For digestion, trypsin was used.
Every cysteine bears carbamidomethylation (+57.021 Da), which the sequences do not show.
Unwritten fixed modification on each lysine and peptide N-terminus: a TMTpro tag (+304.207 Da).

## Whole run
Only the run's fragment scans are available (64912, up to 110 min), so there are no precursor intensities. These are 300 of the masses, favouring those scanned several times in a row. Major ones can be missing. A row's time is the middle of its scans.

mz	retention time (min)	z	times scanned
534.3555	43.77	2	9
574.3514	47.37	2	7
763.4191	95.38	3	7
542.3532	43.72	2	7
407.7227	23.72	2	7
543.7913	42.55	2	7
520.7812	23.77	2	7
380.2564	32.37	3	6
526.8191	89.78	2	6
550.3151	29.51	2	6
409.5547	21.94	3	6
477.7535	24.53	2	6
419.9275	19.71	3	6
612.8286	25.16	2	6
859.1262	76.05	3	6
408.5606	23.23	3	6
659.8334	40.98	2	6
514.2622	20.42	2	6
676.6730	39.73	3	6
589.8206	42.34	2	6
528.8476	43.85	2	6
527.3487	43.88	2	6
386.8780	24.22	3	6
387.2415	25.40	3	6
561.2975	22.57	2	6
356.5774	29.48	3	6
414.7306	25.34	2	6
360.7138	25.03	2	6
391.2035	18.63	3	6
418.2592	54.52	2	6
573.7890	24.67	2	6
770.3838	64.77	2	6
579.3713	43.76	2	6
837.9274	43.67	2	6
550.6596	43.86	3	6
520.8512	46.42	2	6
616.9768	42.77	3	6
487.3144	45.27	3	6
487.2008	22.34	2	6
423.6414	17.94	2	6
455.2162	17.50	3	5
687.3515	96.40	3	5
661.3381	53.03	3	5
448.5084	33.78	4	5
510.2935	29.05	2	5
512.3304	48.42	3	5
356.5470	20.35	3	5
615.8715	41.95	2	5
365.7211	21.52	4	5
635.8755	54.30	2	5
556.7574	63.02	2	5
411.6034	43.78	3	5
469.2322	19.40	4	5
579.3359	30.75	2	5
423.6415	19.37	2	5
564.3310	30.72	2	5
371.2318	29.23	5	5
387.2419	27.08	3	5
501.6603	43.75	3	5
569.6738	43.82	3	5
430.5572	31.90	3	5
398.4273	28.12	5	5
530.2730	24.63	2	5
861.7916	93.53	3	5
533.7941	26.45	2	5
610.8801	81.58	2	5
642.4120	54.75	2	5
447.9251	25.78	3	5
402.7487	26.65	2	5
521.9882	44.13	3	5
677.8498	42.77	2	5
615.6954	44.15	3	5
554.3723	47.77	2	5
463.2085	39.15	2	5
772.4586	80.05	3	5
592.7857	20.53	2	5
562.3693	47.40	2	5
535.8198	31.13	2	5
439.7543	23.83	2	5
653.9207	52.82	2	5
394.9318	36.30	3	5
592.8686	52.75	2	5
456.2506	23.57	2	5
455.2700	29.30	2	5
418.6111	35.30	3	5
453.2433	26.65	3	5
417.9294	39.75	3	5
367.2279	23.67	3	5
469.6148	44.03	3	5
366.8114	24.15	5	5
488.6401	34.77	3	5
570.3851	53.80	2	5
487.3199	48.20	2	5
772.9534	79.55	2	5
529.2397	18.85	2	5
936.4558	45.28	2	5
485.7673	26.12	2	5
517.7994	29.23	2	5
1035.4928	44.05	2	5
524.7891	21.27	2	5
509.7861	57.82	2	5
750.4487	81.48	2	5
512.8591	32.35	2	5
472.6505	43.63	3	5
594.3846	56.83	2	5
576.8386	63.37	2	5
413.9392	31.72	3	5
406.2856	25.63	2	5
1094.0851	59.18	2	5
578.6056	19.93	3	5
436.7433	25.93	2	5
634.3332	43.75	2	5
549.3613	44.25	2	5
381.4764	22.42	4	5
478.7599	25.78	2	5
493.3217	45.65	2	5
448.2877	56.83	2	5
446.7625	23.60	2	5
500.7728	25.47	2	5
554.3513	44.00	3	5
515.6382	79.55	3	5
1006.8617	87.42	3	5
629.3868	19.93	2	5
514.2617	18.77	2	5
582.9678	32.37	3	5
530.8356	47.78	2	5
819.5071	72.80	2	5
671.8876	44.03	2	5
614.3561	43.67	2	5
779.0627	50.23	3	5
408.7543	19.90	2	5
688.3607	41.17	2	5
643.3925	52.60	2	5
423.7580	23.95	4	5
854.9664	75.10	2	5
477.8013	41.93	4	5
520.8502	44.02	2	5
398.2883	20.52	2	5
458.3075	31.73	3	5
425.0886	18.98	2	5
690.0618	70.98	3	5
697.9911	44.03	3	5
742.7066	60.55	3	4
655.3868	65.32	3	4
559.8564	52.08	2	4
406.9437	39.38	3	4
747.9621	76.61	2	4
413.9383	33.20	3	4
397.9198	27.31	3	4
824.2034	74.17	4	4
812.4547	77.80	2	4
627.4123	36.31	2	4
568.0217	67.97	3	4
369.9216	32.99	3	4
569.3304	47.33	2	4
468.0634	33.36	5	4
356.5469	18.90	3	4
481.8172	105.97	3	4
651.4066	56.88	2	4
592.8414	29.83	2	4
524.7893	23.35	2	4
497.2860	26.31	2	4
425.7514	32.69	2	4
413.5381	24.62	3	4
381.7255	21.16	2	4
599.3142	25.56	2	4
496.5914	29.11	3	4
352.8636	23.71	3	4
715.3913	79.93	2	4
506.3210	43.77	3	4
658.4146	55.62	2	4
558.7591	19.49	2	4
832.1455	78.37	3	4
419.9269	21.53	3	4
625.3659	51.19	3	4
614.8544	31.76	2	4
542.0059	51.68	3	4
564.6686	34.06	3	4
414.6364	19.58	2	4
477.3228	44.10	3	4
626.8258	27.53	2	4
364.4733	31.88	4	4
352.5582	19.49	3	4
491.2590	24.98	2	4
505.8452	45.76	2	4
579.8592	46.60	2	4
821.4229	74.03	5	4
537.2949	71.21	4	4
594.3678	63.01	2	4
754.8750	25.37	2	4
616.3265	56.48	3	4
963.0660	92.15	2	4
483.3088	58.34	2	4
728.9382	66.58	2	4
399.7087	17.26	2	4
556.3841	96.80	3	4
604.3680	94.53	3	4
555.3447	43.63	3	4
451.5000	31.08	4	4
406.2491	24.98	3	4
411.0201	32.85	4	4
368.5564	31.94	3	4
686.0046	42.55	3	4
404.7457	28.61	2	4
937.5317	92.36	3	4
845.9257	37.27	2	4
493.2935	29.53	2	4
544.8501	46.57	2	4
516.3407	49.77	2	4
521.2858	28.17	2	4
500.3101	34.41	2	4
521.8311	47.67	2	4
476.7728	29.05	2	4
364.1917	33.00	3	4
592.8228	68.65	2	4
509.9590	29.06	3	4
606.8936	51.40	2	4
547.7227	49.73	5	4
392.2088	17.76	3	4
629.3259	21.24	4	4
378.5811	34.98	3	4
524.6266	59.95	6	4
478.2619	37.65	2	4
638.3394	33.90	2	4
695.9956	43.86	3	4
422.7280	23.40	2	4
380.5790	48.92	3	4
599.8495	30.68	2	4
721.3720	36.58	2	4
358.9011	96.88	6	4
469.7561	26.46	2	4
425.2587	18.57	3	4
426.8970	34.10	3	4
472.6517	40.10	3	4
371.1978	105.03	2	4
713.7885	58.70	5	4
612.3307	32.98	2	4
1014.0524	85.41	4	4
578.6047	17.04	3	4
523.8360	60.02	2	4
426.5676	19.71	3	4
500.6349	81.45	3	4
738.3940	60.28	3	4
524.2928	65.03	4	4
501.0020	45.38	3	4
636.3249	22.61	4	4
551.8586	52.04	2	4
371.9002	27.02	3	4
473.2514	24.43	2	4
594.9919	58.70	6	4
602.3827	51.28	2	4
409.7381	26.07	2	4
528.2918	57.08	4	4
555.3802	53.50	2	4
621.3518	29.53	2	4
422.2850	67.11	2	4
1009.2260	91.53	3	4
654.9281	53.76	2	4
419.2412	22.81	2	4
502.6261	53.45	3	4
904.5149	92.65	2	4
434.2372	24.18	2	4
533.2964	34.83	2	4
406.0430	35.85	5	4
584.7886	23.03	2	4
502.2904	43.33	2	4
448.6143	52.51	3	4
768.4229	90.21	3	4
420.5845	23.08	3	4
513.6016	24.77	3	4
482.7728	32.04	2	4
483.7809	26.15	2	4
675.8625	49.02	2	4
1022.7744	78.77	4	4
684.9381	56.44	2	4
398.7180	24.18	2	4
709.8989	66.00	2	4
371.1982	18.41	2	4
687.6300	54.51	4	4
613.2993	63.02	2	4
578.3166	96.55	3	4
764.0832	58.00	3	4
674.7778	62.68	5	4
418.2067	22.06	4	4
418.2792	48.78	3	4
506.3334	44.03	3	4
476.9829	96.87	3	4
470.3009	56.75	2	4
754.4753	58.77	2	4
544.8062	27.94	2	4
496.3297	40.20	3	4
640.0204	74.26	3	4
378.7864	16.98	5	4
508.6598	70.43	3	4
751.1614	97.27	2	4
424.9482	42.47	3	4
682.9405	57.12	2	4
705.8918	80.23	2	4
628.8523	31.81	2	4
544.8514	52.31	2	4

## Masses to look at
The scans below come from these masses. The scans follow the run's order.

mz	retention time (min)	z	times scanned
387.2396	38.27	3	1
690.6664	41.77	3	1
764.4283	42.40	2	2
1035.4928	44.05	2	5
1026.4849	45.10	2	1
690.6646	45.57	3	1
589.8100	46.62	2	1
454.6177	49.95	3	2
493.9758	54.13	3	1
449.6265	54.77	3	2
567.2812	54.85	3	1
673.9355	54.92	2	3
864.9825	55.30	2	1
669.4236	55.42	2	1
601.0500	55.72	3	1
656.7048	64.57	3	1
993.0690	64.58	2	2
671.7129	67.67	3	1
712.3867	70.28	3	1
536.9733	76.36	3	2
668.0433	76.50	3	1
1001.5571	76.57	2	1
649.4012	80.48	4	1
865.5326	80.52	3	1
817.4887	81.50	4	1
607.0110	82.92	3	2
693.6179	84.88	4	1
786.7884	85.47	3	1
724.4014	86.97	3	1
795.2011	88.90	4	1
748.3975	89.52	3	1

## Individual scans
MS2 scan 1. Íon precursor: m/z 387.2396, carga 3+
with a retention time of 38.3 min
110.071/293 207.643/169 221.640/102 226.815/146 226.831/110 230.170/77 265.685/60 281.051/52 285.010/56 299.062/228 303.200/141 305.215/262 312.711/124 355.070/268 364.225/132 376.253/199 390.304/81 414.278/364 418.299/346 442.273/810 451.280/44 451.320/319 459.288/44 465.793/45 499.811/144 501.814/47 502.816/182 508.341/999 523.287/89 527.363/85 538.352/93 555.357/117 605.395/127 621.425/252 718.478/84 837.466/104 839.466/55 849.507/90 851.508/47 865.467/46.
Interpreted peaks: nothing assigned
Possible identities: no reliable match

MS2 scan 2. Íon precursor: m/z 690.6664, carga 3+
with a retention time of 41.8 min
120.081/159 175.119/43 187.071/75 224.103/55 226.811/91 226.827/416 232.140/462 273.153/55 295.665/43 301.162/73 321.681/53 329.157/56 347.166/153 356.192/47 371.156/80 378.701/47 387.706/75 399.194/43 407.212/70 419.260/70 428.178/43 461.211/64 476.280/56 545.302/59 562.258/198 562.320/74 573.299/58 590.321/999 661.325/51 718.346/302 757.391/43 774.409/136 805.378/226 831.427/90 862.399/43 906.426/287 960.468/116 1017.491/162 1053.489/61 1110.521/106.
Interpreted peaks:
ion	m/z
y1 +R	175.119
y2 +G	232.140
y3 +N(deam)	347.166
y4 +N	461.211
y5 +T	562.258
y6 +V	661.325
y7 +G	718.346
y8 +S	805.378
y9 +T	906.426
y10 +F	1053.489
y11 +G	1110.521
b1 +N	419.260
b2 +G	476.280
b3 +N	590.321
b5 +PS	774.409
b6 +G	831.427
b7 +E	960.468
b8 +G	1017.491
y3-H2O	329.157
b3-NH3	573.299
a3	562.320
internal GE	187.071
internal PSGE	371.156
internal PSGEG	428.178
imm(F)	120.081
Possible identities:
- NGNPSGEGFTSGVTNN(deam)GR - 99%

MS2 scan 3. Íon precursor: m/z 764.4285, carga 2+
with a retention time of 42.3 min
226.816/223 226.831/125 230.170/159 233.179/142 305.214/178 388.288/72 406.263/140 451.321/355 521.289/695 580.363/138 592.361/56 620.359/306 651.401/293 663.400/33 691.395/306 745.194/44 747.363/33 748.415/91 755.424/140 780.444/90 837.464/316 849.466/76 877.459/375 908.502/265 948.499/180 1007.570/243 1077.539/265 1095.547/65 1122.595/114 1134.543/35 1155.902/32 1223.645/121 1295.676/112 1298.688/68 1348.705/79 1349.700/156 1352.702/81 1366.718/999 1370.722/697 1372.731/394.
Interpreted peaks:
ion	m/z
y1 +K	451.321
y2 +E	580.363
y3 +A	651.401
y4 +E	780.444
y5 +G	837.464
y6 +A	908.502
y7 +V	1007.570
y8 +D	1122.595
b1 +T	406.263
b2 +D	521.289
b3 +V	620.359
b4 +A	691.395
b5 +G	748.415
b6 +E	877.459
b7 +A	948.499
b8 +E	1077.539
a3	592.361
a4	663.400
a6	849.466
precursor-H2O^2+	755.424
whole tag	305.214
Possible identities:
- TDVAGEAEK - 99%

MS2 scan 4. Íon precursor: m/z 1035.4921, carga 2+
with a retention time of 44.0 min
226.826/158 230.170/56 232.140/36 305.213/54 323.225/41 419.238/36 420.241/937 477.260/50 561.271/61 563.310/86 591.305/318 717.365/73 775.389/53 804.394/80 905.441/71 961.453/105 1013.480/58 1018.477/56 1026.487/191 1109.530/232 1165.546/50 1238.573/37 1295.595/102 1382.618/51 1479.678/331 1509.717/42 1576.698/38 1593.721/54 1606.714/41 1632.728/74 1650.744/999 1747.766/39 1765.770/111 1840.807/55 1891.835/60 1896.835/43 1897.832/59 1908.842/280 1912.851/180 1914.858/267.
Interpreted peaks:
ion	m/z
y2 +GR	232.140
y5 +TNN	561.271
y7 +GV	717.365
y8 +S	804.394
y9 +T	905.441
y11 +GF	1109.530
y12 +E	1238.573
y13 +G	1295.595
y14 +S	1382.618
y15 +P	1479.678
y16 +N	1593.721
y17 +G	1650.744
b1 +N(deam)	420.241
b2 +G	477.260
b3 +N	591.305
b5 +PS	775.389
b7 +GE	961.453
b8 +G	1018.477
b9 +F	1165.546
b13	1509.717
y16-NH3	1576.698
y17-H2O	1632.728
a3	563.310
precursor-H2O^2+	1026.487
whole tag	305.213
Possible identities:
- N(deam)GNPSGEGFTSGVTNNGR - 99%

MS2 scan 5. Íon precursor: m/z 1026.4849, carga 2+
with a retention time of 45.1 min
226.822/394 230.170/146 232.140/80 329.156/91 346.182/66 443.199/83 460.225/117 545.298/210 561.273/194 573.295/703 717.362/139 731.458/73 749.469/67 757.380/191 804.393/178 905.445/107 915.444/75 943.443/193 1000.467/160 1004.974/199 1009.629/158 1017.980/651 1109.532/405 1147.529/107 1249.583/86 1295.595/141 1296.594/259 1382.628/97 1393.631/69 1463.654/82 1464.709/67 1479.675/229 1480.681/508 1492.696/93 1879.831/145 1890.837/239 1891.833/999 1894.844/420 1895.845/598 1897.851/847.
Interpreted peaks:
ion	m/z
y2 +GR	232.140
y3 +N	346.182
y4 +N	460.225
y5 +T	561.273
y7 +GV	717.362
y8 +S	804.393
y9 +T	905.445
y11 +GF	1109.532
y13 +GE	1295.595
y14 +S	1382.628
y15 +P	1479.675
b3 +NGN(-nh3)	573.295
b5 +PS	757.380
b7 +GE	943.443
b8 +G	1000.467
b9 +F	1147.529
y3-NH3	329.156
y4-NH3	443.199
a3	545.298
a7	915.444
precursor-NH3^2+	1017.980
Possible identities:
- NGN(-nh3)PSGEGFTSGVTNNGR - 35%
- N(-nh3)GNPSGEGFTSGVTNNGR - 35%
The peaks do not settle the modification site.

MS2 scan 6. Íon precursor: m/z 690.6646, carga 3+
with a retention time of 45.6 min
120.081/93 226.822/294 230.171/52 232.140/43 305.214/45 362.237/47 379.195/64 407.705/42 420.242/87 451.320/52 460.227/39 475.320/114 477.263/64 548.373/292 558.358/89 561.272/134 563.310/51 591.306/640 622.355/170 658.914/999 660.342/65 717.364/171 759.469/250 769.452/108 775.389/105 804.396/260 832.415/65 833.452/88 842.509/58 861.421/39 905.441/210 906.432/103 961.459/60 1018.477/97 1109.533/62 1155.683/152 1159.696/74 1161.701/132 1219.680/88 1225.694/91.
Same neutral mass as scan 4, at another charge, but 2 min later. Recurring here: scan 4's b7, b8, y2, y5, y7, y8, y9 and y11.
Interpreted peaks:
ion	m/z
y2 +GR	232.140
y4 +NN	460.227
y5 +T	561.272
y6 +V	660.342
y7 +G	717.364
y8 +S	804.396
y9 +T	905.441
y11 +GF	1109.533
b1 +N(deam)	420.242
b2 +G	477.263
b3 +N	591.306
b5 +PS	775.389
b6 +G	832.415
b7 +E	961.459
b8 +G	1018.477
a3	563.310
imm(F)	120.081
whole tag	305.214
Possible identities:
- N(deam)GNPSGEGFTSGVTNNGR - 99%

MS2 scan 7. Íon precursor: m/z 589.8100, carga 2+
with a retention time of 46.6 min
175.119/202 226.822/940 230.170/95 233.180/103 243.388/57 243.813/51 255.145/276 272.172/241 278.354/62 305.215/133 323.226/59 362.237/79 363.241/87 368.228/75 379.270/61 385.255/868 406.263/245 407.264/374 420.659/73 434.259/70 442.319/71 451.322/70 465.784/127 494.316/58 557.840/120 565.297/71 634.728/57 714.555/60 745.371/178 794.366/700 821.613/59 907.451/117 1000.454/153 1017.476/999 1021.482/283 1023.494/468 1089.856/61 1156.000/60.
Interpreted peaks:
ion	m/z
y1 +R	175.119
y2 +P	272.172
y3 +L	385.255
y6 +MND	745.371
b1 +E	434.259
b2 +M	565.297
b4 +ND	794.366
b5 +L	907.451
y2-NH3	255.145
y3-NH3	368.228
a1	406.263
whole tag	305.215
Possible identities:
- EMNDLPR - 85%

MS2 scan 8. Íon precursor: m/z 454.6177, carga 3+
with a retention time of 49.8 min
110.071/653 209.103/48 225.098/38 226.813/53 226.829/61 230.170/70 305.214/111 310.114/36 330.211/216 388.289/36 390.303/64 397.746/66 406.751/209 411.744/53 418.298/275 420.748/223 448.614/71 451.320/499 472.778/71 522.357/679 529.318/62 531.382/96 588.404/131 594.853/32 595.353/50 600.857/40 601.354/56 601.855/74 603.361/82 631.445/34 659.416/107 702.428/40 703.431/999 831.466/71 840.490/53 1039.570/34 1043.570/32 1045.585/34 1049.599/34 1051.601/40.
Interpreted peaks:
ion	m/z
y1 +K	451.320
y2 +A	522.357
y3 +H	659.416
y3^2+	330.211
y5 +GD	831.466
y6^2+ +L	472.778
b1 +L	418.298
b2 +L	531.382
b3 +G	588.404
b4 +D	703.431
b5 +H	840.490
b5^2+	420.748
b5-H2O^2+	411.744
a1	390.303
precursor-H2O^3+	448.614
internal HA	209.103
internal GDH	310.114
imm(H)	110.071
whole tag	305.214
Possible identities:
- LLGDHAK - 99%

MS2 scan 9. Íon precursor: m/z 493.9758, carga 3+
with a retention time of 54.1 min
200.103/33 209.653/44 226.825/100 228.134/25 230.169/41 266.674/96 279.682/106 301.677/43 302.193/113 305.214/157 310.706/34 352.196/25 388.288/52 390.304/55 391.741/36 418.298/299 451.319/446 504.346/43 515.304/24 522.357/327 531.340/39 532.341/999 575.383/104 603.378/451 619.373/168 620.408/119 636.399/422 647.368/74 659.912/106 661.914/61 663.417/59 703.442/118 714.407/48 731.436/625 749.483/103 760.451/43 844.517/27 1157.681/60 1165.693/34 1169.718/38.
Interpreted peaks:
ion	m/z
y1 +K	451.319
y2 +A	522.357
y3 +N	636.399
y4 +I	749.483
b1 +L	418.298
b2 +N	532.341
b3 +A	603.378
b4 +Q	731.436
b5 +I	844.517
y3-NH3	619.373
b4-NH3	714.407
a1	390.304
a2	504.346
a3	575.383
a4	703.442
internal AQ	200.103
internal IN	228.134
whole tag	305.214
Possible identities:
- LNAQINAK - 99%

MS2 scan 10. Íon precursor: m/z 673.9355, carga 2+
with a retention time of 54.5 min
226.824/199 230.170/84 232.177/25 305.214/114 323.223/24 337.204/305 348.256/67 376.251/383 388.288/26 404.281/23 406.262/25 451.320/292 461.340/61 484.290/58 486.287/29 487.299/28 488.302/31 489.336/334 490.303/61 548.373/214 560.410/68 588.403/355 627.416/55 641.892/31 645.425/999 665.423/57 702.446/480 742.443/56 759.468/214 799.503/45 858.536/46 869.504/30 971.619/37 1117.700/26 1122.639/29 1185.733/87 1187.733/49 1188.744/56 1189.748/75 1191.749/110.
Interpreted peaks:
ion	m/z
y1 +K	451.320
y2 +P	548.373
y3 +P	645.425
y4 +N	759.468
y5 +V	858.536
y6 +L	971.619
b1 +A	376.251
b2 +L	489.336
b3 +V	588.403
b4 +N	702.446
b5 +P	799.503
y3-H2O	627.416
y4-NH3	742.443
a1	348.256
a2	461.340
a3	560.410
precursor-NH3^2+	665.423
whole tag	305.214
Possible identities:
- ALVNPPK - 99%

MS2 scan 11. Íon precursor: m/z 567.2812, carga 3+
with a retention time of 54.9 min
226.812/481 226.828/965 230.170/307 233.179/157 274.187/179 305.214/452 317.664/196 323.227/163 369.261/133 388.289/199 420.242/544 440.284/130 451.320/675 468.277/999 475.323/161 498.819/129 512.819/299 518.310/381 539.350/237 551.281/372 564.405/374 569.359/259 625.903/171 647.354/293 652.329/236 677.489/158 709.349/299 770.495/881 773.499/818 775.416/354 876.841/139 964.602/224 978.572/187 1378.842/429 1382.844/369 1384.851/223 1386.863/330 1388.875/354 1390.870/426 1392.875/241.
Interpreted peaks:
ion	m/z
y2 +VR	274.187
y4 +MI	518.310
y5 +E	647.354
y6 +Q	775.416
b1 +D	420.242
b2 +M	551.281
b3 +T	652.329
b4 +G	709.349
y3-H2O	369.261
whole tag	305.214
Possible identities:
- DMTGSEQEMIVR - 99%

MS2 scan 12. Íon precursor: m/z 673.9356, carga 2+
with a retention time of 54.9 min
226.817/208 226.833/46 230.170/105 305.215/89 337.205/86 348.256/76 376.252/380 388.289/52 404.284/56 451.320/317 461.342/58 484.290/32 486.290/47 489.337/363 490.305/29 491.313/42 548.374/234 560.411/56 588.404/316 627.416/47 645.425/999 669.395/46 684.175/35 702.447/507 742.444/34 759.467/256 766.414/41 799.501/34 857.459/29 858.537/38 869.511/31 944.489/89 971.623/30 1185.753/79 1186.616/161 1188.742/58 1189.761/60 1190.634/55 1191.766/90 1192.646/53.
The same precursor as scan 10 and at about the same time. Shared peaks include that scan's b4, b5, y1, y2, y3, y4, y5 and y6.
Interpreted peaks:
ion	m/z
y1 +K	451.320
y2 +P	548.374
y3 +P	645.425
y4 +N	759.467
y5 +V	858.537
y6 +L	971.623
b1 +A	376.252
b2 +L	489.337
b3 +V	588.404
b4 +N	702.447
b5 +P	799.501
y3-H2O	627.416
y4-NH3	742.444
a1	348.256
a2	461.342
a3	560.411
whole tag	305.215
Possible identities:
- ALVNPPK - 99%
Looks chimeric with: VSGMSMK (2+, m/z 674.38): b2 491.313, y3 669.395, b5 766.414, y5 857.459, y6 944.489

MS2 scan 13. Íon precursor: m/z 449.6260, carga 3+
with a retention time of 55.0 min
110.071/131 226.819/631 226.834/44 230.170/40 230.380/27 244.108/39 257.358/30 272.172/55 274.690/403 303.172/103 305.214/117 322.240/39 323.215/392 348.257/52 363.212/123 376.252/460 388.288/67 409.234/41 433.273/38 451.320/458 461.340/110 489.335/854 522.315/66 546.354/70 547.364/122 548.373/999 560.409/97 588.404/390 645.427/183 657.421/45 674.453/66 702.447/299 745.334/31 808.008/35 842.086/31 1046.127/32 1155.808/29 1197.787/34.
Same neutral mass as scan 10, at another charge and at about the same time. Shared peaks include scan 10's b1, b2, b3, b4, y1, y2 and y3.
Interpreted peaks:
ion	m/z
y1 +K	451.320
y2 +P	548.373
y2^2+	274.690
y3 +P	645.427
y3^2+	323.215
b1 +A	376.252
b2 +L	489.335
b3 +V	588.404
b4 +N	702.447
a1	348.257
a2	461.340
a3	560.409
a4	674.453
whole tag	305.214
Possible identities:
- ALVNPPK - 99%

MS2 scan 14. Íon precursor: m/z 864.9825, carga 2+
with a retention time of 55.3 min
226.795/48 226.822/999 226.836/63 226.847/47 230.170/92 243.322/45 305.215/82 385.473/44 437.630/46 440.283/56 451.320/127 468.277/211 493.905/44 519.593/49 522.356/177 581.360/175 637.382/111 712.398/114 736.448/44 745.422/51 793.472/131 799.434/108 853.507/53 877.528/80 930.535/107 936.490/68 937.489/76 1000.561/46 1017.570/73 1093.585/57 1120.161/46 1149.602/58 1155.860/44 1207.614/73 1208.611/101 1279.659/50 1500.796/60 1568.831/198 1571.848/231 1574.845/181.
Interpreted peaks:
ion	m/z
y1 +K	451.320
y2 +A	522.356
y3 +D	637.382
y4 +V	736.448
y5 +G	793.472
y6 +H	930.535
y7 +S	1017.570
b1 +Y	468.277
b2 +L	581.360
b3 +M	712.398
b4 +S	799.434
b5 +H	936.490
b8 +GVD	1207.614
a1	440.283
whole tag	305.215
b5 isotope	937.489
b8 isotope	1208.611
Possible identities:
- YLMSHGVDAK - 99%

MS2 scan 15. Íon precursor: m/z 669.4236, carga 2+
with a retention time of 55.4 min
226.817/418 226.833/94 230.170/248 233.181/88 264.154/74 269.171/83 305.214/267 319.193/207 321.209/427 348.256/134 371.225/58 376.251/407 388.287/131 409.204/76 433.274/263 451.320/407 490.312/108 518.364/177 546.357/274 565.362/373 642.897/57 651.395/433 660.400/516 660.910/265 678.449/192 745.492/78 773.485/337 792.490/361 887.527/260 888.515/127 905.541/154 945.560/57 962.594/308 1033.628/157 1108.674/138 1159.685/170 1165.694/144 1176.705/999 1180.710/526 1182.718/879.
Interpreted peaks:
ion	m/z
y1 +K	451.320
y2 +N	565.362
y3 +L	678.449
y4 +N	792.490
y6 +GI	962.594
b1 +A	376.251
b2 +G	433.274
b3 +I	546.357
b4 +N	660.400
b5 +L	773.485
b6 +N	887.527
y6-NH3	945.560
a1	348.256
a3	518.364
a5	745.492
precursor-NH3^2+	660.910
whole tag	305.214
Possible identities:
- AGINLNK - 90%
- AGININK - 5%
I/L variants: identical fragment masses.

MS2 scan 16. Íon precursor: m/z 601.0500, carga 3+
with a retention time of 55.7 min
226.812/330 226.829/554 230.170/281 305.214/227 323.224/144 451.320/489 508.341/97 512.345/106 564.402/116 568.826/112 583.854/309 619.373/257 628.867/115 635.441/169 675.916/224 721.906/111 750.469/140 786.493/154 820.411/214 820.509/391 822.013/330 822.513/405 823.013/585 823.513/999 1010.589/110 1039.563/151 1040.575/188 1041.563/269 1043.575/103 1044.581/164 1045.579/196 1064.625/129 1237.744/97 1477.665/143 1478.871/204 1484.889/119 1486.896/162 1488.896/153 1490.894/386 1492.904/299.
Interpreted peaks:
ion	m/z
y1 +K	451.320
y2 +L	564.402
y3 +A	635.441
y4 +D	750.469
y8	1064.625
b6^2+	583.854
b7 +A	1237.744
b7^2+	619.373
b8^2+ +L	675.916
whole tag	305.214
Possible identities:
- KGSGIDALK - 90%

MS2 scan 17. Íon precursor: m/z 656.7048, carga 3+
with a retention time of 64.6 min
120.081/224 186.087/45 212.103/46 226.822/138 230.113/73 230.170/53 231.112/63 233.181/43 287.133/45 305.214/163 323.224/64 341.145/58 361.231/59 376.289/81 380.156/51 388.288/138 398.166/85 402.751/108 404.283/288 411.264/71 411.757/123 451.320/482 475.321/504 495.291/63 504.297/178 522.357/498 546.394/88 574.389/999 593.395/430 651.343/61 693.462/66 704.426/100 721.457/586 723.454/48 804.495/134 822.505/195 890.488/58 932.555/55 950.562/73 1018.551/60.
Interpreted peaks:
ion	m/z
y1 +K	451.320
y2 +A	522.357
y3 +A	593.395
y6 +N(-nh3)AE	890.488
y8 +GA	1018.551
b1 +V	404.283
b2 +A	475.321
b3 +V	574.389
b4 +F	721.457
b5 +T	822.505
b6 +Q	950.562
y4-H2O	704.426
b5-H2O	804.495
b6-H2O	932.555
a1	376.289
a3	546.394
a4	693.462
internal QG	186.087
internal TQ-H2O	212.103
internal TQ	230.113
internal TQG	287.133
imm(F)	120.081
whole tag	305.214
Possible identities:
- VAVFTQGAN(-nh3)AEAAK - 70%

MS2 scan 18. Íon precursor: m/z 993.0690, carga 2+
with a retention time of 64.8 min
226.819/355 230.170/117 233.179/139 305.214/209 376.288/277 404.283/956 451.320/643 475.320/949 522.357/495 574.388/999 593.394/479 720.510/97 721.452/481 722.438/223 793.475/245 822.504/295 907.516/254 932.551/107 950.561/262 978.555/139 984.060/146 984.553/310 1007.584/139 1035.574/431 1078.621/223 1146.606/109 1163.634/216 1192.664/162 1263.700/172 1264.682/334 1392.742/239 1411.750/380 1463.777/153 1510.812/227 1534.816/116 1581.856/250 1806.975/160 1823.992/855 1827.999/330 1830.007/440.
Interpreted peaks:
ion	m/z
y1 +K	451.320
y2 +A	522.357
y3 +A	593.394
y4 +E	722.438
y5 +A	793.475
y6 +N	907.516
y7 +A	978.555
y8 +G	1035.574
y9 +Q	1163.634
y10 +T	1264.682
y11 +F	1411.750
y12 +V	1510.812
y13 +A	1581.856
b1 +V	404.283
b2 +A	475.320
b3 +V	574.388
b4 +F	721.452
b5 +T	822.504
b6 +Q	950.561
b7 +G	1007.584
b8 +A	1078.621
b9 +N	1192.664
b10 +A	1263.700
b11 +E	1392.742
b12 +A	1463.777
b13 +A	1534.816
y9-NH3	1146.606
b6-H2O	932.551
a1	376.288
precursor-H2O^2+	984.060
precursor-NH3^2+	984.553
whole tag	305.214
Possible identities:
- VAVFTQGANAEAAK - 99%

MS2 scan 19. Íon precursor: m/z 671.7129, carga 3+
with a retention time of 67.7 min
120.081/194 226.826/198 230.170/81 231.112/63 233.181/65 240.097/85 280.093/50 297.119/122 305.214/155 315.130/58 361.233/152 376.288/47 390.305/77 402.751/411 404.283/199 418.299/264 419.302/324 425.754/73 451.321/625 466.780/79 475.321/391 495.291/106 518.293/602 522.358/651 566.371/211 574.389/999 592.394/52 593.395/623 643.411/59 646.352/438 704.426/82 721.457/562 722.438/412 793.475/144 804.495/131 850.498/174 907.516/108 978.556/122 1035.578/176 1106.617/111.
Relative to scan 18, the neutral mass is about 27.99 Da heavier. Shared peaks include that scan's b3, b4, y1, y2, y3, y4, y5 and y6. Shifted by that mass: scan 18's b5 to 850.498, b6 to 978.556, b7 to 1035.578, b8 to 1106.617.
Interpreted peaks:
ion	m/z
y1 +K	451.321
y2 +A	522.358
y3 +A	593.395
y4 +E	722.438
y5 +A	793.475
y6 +N	907.516
y8^2+ +GA	518.293
b1 +V	404.283
b2 +A	475.321
b3 +V	574.389
b4 +F	721.457
b5 +T(fo)	850.498
b6 +Q	978.556
b7 +G	1035.578
b8 +A	1106.617
y4-H2O	704.426
a1	376.288
internal T(fo)QG-H2O	297.119
internal T(fo)QG	315.130
imm(F)	120.081
whole tag	305.214
Possible identities:
- VAVFT(fo)QGANAEAAK - 90%

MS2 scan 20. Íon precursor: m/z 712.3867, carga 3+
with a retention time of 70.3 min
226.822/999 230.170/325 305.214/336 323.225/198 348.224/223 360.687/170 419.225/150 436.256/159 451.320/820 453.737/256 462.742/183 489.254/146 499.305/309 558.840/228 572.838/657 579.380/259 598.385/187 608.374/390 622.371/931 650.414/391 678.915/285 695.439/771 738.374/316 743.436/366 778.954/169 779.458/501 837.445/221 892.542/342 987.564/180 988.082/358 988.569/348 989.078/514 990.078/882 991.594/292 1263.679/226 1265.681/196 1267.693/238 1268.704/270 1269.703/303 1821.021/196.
Interpreted peaks:
ion	m/z
y1 +K	451.320
y2 +F	598.385
y3 +P	695.439
y3^2+	348.224
b5	738.374
b6 +V	837.445
y4-NH3	779.458
whole tag	305.214
Possible identities:
- AM(ox)ASGVSACLATPFK - 90%

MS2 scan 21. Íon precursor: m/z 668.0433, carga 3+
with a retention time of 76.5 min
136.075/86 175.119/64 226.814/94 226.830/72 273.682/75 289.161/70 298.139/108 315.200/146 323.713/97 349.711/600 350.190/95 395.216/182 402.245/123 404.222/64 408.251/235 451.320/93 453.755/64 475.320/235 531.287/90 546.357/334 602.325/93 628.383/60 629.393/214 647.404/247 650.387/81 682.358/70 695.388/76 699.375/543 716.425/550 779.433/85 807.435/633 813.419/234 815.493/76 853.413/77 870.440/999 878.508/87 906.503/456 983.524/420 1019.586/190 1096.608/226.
Interpreted peaks:
ion	m/z
y1 +R	175.119
y2 +N	289.161
y3 +I	402.245
y4 +E	531.287
y5 +A	602.325
y6 +P	699.375
y6^2+	350.190
y7 +N	813.419
y8 +G	870.440
y9 +L	983.524
y10 +L	1096.608
b2 +GI	475.320
b3 +A	546.357
b4 +T	647.404
b5 +C	807.435
b6 +V	906.503
b7 +L	1019.586
y8-NH3	853.413
b4-H2O	629.393
a5	779.433
a6	878.508
internal PAE	298.139
Possible identities:
- GIATCVLLGNPAEINR - 99%

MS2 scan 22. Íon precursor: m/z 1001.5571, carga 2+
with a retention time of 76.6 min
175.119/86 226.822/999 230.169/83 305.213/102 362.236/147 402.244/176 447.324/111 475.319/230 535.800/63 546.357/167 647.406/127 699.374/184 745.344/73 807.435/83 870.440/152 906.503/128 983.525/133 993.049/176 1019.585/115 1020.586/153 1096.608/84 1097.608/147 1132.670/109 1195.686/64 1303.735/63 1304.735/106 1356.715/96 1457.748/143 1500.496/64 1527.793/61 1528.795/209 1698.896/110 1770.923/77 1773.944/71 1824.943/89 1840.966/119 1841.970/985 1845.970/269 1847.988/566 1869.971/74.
Same neutral mass as scan 21, in a different charge state and at about the same time. Recurring here: scan 21's b6, b7, y1, y3, y6, y8, y9 and y10.
Interpreted peaks:
ion	m/z
y1 +R	175.119
y3 +IN	402.244
y6 +PAE	699.374
y8 +GN	870.440
y9 +L	983.525
y10 +L	1096.608
y11 +V	1195.686
y14 +ATC	1527.793
b1 +G	362.236
b2 +I	475.319
b3 +A	546.357
b4 +T	647.406
b5 +C	807.435
b6 +V	906.503
b7 +L	1019.585
b8 +L	1132.670
b10 +GN	1303.735
a2	447.324
precursor-NH3^2+	993.049
whole tag	305.213
Possible identities:
- GIATCVLLGNPAEINR - 99%

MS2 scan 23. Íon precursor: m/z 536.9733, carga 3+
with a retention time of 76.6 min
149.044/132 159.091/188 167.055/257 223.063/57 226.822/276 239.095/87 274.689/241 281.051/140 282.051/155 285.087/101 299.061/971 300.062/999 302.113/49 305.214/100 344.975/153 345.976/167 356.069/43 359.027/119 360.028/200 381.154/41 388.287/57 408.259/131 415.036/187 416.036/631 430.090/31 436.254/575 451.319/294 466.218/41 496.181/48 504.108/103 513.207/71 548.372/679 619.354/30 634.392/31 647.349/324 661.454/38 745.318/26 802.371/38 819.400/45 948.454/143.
Interpreted peaks:
ion	m/z
y1 +K	451.319
y2 +P	548.372
y2^2+	274.689
y3 +L	661.454
b1 +M	436.254
b3 +PN	647.349
b5 +WD	948.454
a1	408.259
a3	619.354
internal PNWD	513.207
imm(W)	159.091
whole tag	305.214
Possible identities:
- MPNWDLPK - 98%

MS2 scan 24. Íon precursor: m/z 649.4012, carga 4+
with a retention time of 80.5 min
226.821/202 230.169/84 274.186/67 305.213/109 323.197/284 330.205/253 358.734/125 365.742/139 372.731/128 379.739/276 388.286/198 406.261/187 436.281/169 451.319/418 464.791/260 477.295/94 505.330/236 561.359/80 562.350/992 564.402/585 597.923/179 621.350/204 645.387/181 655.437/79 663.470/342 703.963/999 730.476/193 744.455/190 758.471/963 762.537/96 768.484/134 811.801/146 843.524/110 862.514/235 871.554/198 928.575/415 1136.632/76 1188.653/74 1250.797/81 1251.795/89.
Interpreted peaks:
ion	m/z
y1 +K	451.319
y2 +L	564.402
y3 +V	663.470
y4 +V	762.537
y5^2+ +K	597.923
y6^2+ +D	655.437
y7^2+ +P	703.963
y8^2+ +E	768.484
y10^2+ +GM	862.514
b1 +T	406.261
b2 +V	505.330
b3 +G	562.350
b5 +PV	758.471
b6 +L	871.554
b7 +G	928.575
b9 +ME	1188.653
a5	730.476
internal PDK	645.387
internal PDKV	744.455
internal PDKVV	843.524
whole tag	305.213
Possible identities:
- TVGPVLGMEPDKVVLK - 99%

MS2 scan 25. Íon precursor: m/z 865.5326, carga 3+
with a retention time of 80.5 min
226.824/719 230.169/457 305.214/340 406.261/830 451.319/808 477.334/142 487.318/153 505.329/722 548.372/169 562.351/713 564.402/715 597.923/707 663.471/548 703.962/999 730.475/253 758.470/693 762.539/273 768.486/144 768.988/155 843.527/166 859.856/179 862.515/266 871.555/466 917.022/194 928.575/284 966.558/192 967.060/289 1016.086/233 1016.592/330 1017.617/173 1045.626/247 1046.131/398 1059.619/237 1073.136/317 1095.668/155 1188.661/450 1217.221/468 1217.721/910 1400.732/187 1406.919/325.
The same neutral mass as scan 24, at another charge and at about the same time. Recurring here: that scan's y1, y2, y3, y4, y5^2+, y7^2+, y8^2+ and y10^2+.
Interpreted peaks:
ion	m/z
y1 +K	451.319
y2 +L	564.402
y3 +V	663.471
y4 +V	762.539
y5^2+ +K	597.923
y7 +PD	1406.919
y7^2+	703.962
y8^2+ +E	768.486
y10^2+ +GM	862.515
y14^2+	1045.626
b1 +T	406.261
b2 +V	505.329
b3 +G	562.351
b5 +PV	758.470
b6 +L	871.555
b7 +G	928.575
b8 +M	1059.619
b9 +E	1188.661
b11 +PD	1400.732
b12^2+ +K	917.022
b13^2+ +V	966.558
b14^2+ +V	1016.086
b2-H2O	487.318
a2	477.334
a5	730.475
precursor-NH3^3+	859.856
internal PDKVV	843.527
whole tag	305.214
y8^2+ isotope	768.988
b13^2+ isotope	967.060
b14^2+ isotope	1016.592
y14^2+ isotope	1046.131
Possible identities:
- TVGPVLGMEPDKVVLK - 99%

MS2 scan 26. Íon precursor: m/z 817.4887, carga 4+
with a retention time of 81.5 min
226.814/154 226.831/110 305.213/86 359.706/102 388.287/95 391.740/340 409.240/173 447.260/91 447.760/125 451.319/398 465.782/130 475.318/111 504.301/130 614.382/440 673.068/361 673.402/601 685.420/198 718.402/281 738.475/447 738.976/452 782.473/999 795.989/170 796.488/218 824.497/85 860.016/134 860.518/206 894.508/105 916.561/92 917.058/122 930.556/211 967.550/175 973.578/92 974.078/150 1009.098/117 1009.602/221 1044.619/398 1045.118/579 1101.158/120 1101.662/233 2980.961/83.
Interpreted peaks:
ion	m/z
y1 +K	451.319
y2 +Y	614.382
y3 +A	685.420
y4 +P	782.473
y4^2+	391.740
y6 +GQ	967.550
b2 +AV	475.318
b4 +QD	718.402
b6 +VI	930.556
b8^2+ +LK	738.475
b9^2+ +N(deam)	795.989
b10^2+ +G	824.497
b11^2+ +A	860.016
b12^2+ +L	916.561
b13^2+ +N	973.578
b14^2+ +A	1009.098
b15^2+ +A	1044.619
b16^2+ +I	1101.158
y5-NH3^2+	447.260
whole tag	305.213
b8^2+ isotope	738.976
b9^2+ isotope	796.488
b11^2+ isotope	860.518
b12^2+ isotope	917.058
b13^2+ isotope	974.078
b14^2+ isotope	1009.602
b15^2+ isotope	1045.118
b16^2+ isotope	1101.662
Possible identities:
- AVQDVILKN(deam)GALNAAIVGQPAYK - 99%

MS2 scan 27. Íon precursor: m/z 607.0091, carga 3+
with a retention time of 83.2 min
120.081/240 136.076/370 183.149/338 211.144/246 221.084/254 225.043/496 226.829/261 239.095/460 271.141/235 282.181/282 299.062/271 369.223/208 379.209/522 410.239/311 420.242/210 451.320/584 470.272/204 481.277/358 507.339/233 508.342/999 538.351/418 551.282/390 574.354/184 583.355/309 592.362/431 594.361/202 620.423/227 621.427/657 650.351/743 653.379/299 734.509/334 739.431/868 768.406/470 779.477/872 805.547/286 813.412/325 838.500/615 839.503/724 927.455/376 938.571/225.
Interpreted peaks:
ion	m/z
y3 +PPR	369.223
y4 +T	470.272
y5 +L	583.355
y7 +PV	779.477
b1 +D	420.242
b2 +M	551.282
b3 +V	650.351
b4 +Y	813.412
b5 +N	927.455
imm(Y)	136.076
Possible identities:
- DMVYNLPVLTPPR - 99%
Looks chimeric with: LSSFVVLDDSK (3+, m/z 606.69): y1 451.320, y2 538.351, b3 592.362, y3 653.379, b4 739.431, y4 768.406, b5 838.500

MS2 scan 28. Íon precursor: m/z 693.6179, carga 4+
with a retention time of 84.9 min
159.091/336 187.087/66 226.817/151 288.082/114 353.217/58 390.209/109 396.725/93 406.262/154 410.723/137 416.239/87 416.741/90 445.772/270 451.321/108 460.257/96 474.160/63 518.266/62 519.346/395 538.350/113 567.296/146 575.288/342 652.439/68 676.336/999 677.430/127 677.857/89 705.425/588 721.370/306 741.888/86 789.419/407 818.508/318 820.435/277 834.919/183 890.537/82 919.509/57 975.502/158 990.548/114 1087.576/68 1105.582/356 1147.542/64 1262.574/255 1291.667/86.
Interpreted peaks:
ion	m/z
y5	890.537
y5^2+	445.772
y8^2+ +WYD	677.857
y10^2+ +GA	741.888
y12^2+ +GE	834.919
b2 +MM	567.296
b4 +PG	721.370
b5 +V	820.435
b6 +V	919.509
b7 +A	990.548
internal PGVV	353.217
imm(W)	159.091
Possible identities:
- MMPGVVALGEGAWYDPDAKR - 99%

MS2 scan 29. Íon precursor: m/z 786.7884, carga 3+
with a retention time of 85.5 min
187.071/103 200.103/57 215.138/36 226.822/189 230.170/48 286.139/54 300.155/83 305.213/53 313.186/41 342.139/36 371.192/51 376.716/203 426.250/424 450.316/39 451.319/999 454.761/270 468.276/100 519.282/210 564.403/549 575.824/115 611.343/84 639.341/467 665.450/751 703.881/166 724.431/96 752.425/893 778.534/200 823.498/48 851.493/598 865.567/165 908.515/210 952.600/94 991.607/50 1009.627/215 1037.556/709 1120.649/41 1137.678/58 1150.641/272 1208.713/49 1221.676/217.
Interpreted peaks:
ion	m/z
y1 +K	451.319
y2 +I	564.403
y3 +T	665.450
y4 +L	778.534
y5 +S	865.567
y6 +S	952.600
y7 +G	1009.627
y8 +Q	1137.678
y9 +A	1208.713
b1 +Y	468.276
b3 +GN	639.341
b4 +L	752.425
b5 +V	851.493
b6 +G	908.515
b7 +E	1037.556
b8 +L	1150.641
b9 +A	1221.676
y7-H2O	991.607
y8-NH3	1120.649
a3	611.343
a4	724.431
a5	823.498
internal GE	187.071
internal AQ	200.103
internal LT	215.138
internal VGE	286.139
internal GEL	300.155
internal LAQ	313.186
internal GELA	371.192
whole tag	305.213
Possible identities:
- YGNLVGELAQGSSLTIK - 99%

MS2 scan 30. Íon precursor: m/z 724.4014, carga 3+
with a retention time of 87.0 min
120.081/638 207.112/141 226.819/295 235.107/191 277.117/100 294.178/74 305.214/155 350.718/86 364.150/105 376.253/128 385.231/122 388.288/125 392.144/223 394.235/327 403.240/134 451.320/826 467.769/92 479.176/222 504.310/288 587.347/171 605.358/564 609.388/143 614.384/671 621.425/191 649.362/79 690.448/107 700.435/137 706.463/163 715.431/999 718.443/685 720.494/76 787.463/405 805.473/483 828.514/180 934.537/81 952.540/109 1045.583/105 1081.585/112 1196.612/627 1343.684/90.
Interpreted peaks:
ion	m/z
y1 +K	451.320
y2 +Y	614.384
y3 +T	715.431
y4 +I	828.514
b1 +A	376.253
b2 +Q	504.310
b3 +T	605.358
b4 +I	718.443
b5 +S	805.473
b6 +F	952.540
b7 +E	1081.585
b8 +D	1196.612
b9 +F	1343.684
b3-H2O	587.347
b4-H2O	700.435
b5-H2O	787.463
b6-H2O	934.537
a4	690.448
internal SF-CO	207.112
internal SF	235.107
internal FE	277.117
internal SFE	364.150
internal FED	392.144
internal SFED	479.176
imm(F)	120.081
whole tag	305.214
Possible identities:
- AQTISFEDFITYK - 99%

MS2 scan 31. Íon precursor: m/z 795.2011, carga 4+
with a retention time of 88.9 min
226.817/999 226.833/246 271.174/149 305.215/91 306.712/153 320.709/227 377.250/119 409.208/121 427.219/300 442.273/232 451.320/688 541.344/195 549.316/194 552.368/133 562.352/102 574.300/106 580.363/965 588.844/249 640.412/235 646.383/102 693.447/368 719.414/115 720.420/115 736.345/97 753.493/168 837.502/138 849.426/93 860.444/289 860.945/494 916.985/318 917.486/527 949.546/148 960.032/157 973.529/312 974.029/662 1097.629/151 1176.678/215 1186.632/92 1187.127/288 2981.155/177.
Interpreted peaks:
ion	m/z
y1 +K	451.320
y2 +E	580.363
y3 +L	693.447
b1 +H	442.273
b2 +V	541.344
b2^2+	271.174
b3 +V	640.412
b3^2+	320.709
b4 +I	753.493
b4^2+	377.250
b8	1097.629
b8^2+	549.316
b13^2+	860.444
b14^2+ +L	916.985
b15^2+ +L	973.529
b19^2+	1186.632
y2-H2O	562.352
b9-H2O	1176.678
b9-H2O^2+	588.844
internal PLTD	427.219
internal PCIHDL	736.345
whole tag	305.215
b13^2+ isotope	860.945
b14^2+ isotope	917.486
b15^2+ isotope	974.029
Possible identities:
- HVVITGGEPCIHDLLPLTDLLEK - 99%

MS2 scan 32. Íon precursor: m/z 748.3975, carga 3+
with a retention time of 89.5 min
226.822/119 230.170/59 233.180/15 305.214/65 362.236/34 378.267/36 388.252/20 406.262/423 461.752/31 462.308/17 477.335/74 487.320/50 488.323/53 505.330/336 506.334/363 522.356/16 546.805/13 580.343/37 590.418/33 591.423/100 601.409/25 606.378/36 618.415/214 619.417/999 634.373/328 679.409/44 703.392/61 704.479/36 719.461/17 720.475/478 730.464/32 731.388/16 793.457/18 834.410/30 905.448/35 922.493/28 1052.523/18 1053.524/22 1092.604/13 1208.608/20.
Interpreted peaks:
ion	m/z
y7	834.410
y8 +A	905.448
y9 +F	1052.523
y11 +GV	1208.608
b3 +FGA	580.343
b4 +V	679.409
b5 +N	793.457
b6 +E	922.493
b8 +LG	1092.604
whole tag	305.214
y9 isotope	1053.524
Possible identities:
- FGAVNELGVFAMTEQGLR - 90%

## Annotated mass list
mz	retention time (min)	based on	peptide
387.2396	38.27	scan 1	unlabelled
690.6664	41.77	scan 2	NGNPSGEGFTSGVTNN(deam)GR
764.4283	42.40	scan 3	TDVAGEAEK
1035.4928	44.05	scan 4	N(deam)GNPSGEGFTSGVTNNGR
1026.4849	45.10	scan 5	NGN(-nh3)PSGEGFTSGVTNNGR (only a guess)
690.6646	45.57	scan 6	N(deam)GNPSGEGFTSGVTNNGR
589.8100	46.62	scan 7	EMNDLPR
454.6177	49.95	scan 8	LLGDHAK
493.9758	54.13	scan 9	LNAQINAK
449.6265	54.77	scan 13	ALVNPPK
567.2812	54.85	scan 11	DMTGSEQEMIVR
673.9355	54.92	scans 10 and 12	ALVNPPK
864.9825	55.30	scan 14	YLMSHGVDAK
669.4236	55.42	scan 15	AGINLNK
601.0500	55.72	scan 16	KGSGIDALK
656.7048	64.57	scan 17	VAVFTQGAN(-nh3)AEAAK (uncertain)
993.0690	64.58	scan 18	VAVFTQGANAEAAK
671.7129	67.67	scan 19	VAVFT(fo)QGANAEAAK
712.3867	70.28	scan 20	AM(ox)ASGVSACLATPFK
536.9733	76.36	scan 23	MPNWDLPK
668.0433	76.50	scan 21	GIATCVLLGNPAEINR
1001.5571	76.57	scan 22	GIATCVLLGNPAEINR
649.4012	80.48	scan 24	TVGPVLGMEPDKVVLK
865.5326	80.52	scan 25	TVGPVLGMEPDKVVLK
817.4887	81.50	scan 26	AVQDVILKN(deam)GALNAAIVGQPAYK
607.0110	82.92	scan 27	DMVYNLPVLTPPR
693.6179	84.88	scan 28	MMPGVVALGEGAWYDPDAKR
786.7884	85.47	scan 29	YGNLVGELAQGSSLTIK
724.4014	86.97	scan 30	AQTISFEDFITYK
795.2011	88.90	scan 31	HVVITGGEPCIHDLLPLTDLLEK
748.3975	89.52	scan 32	FGAVNELGVFAMTEQGLR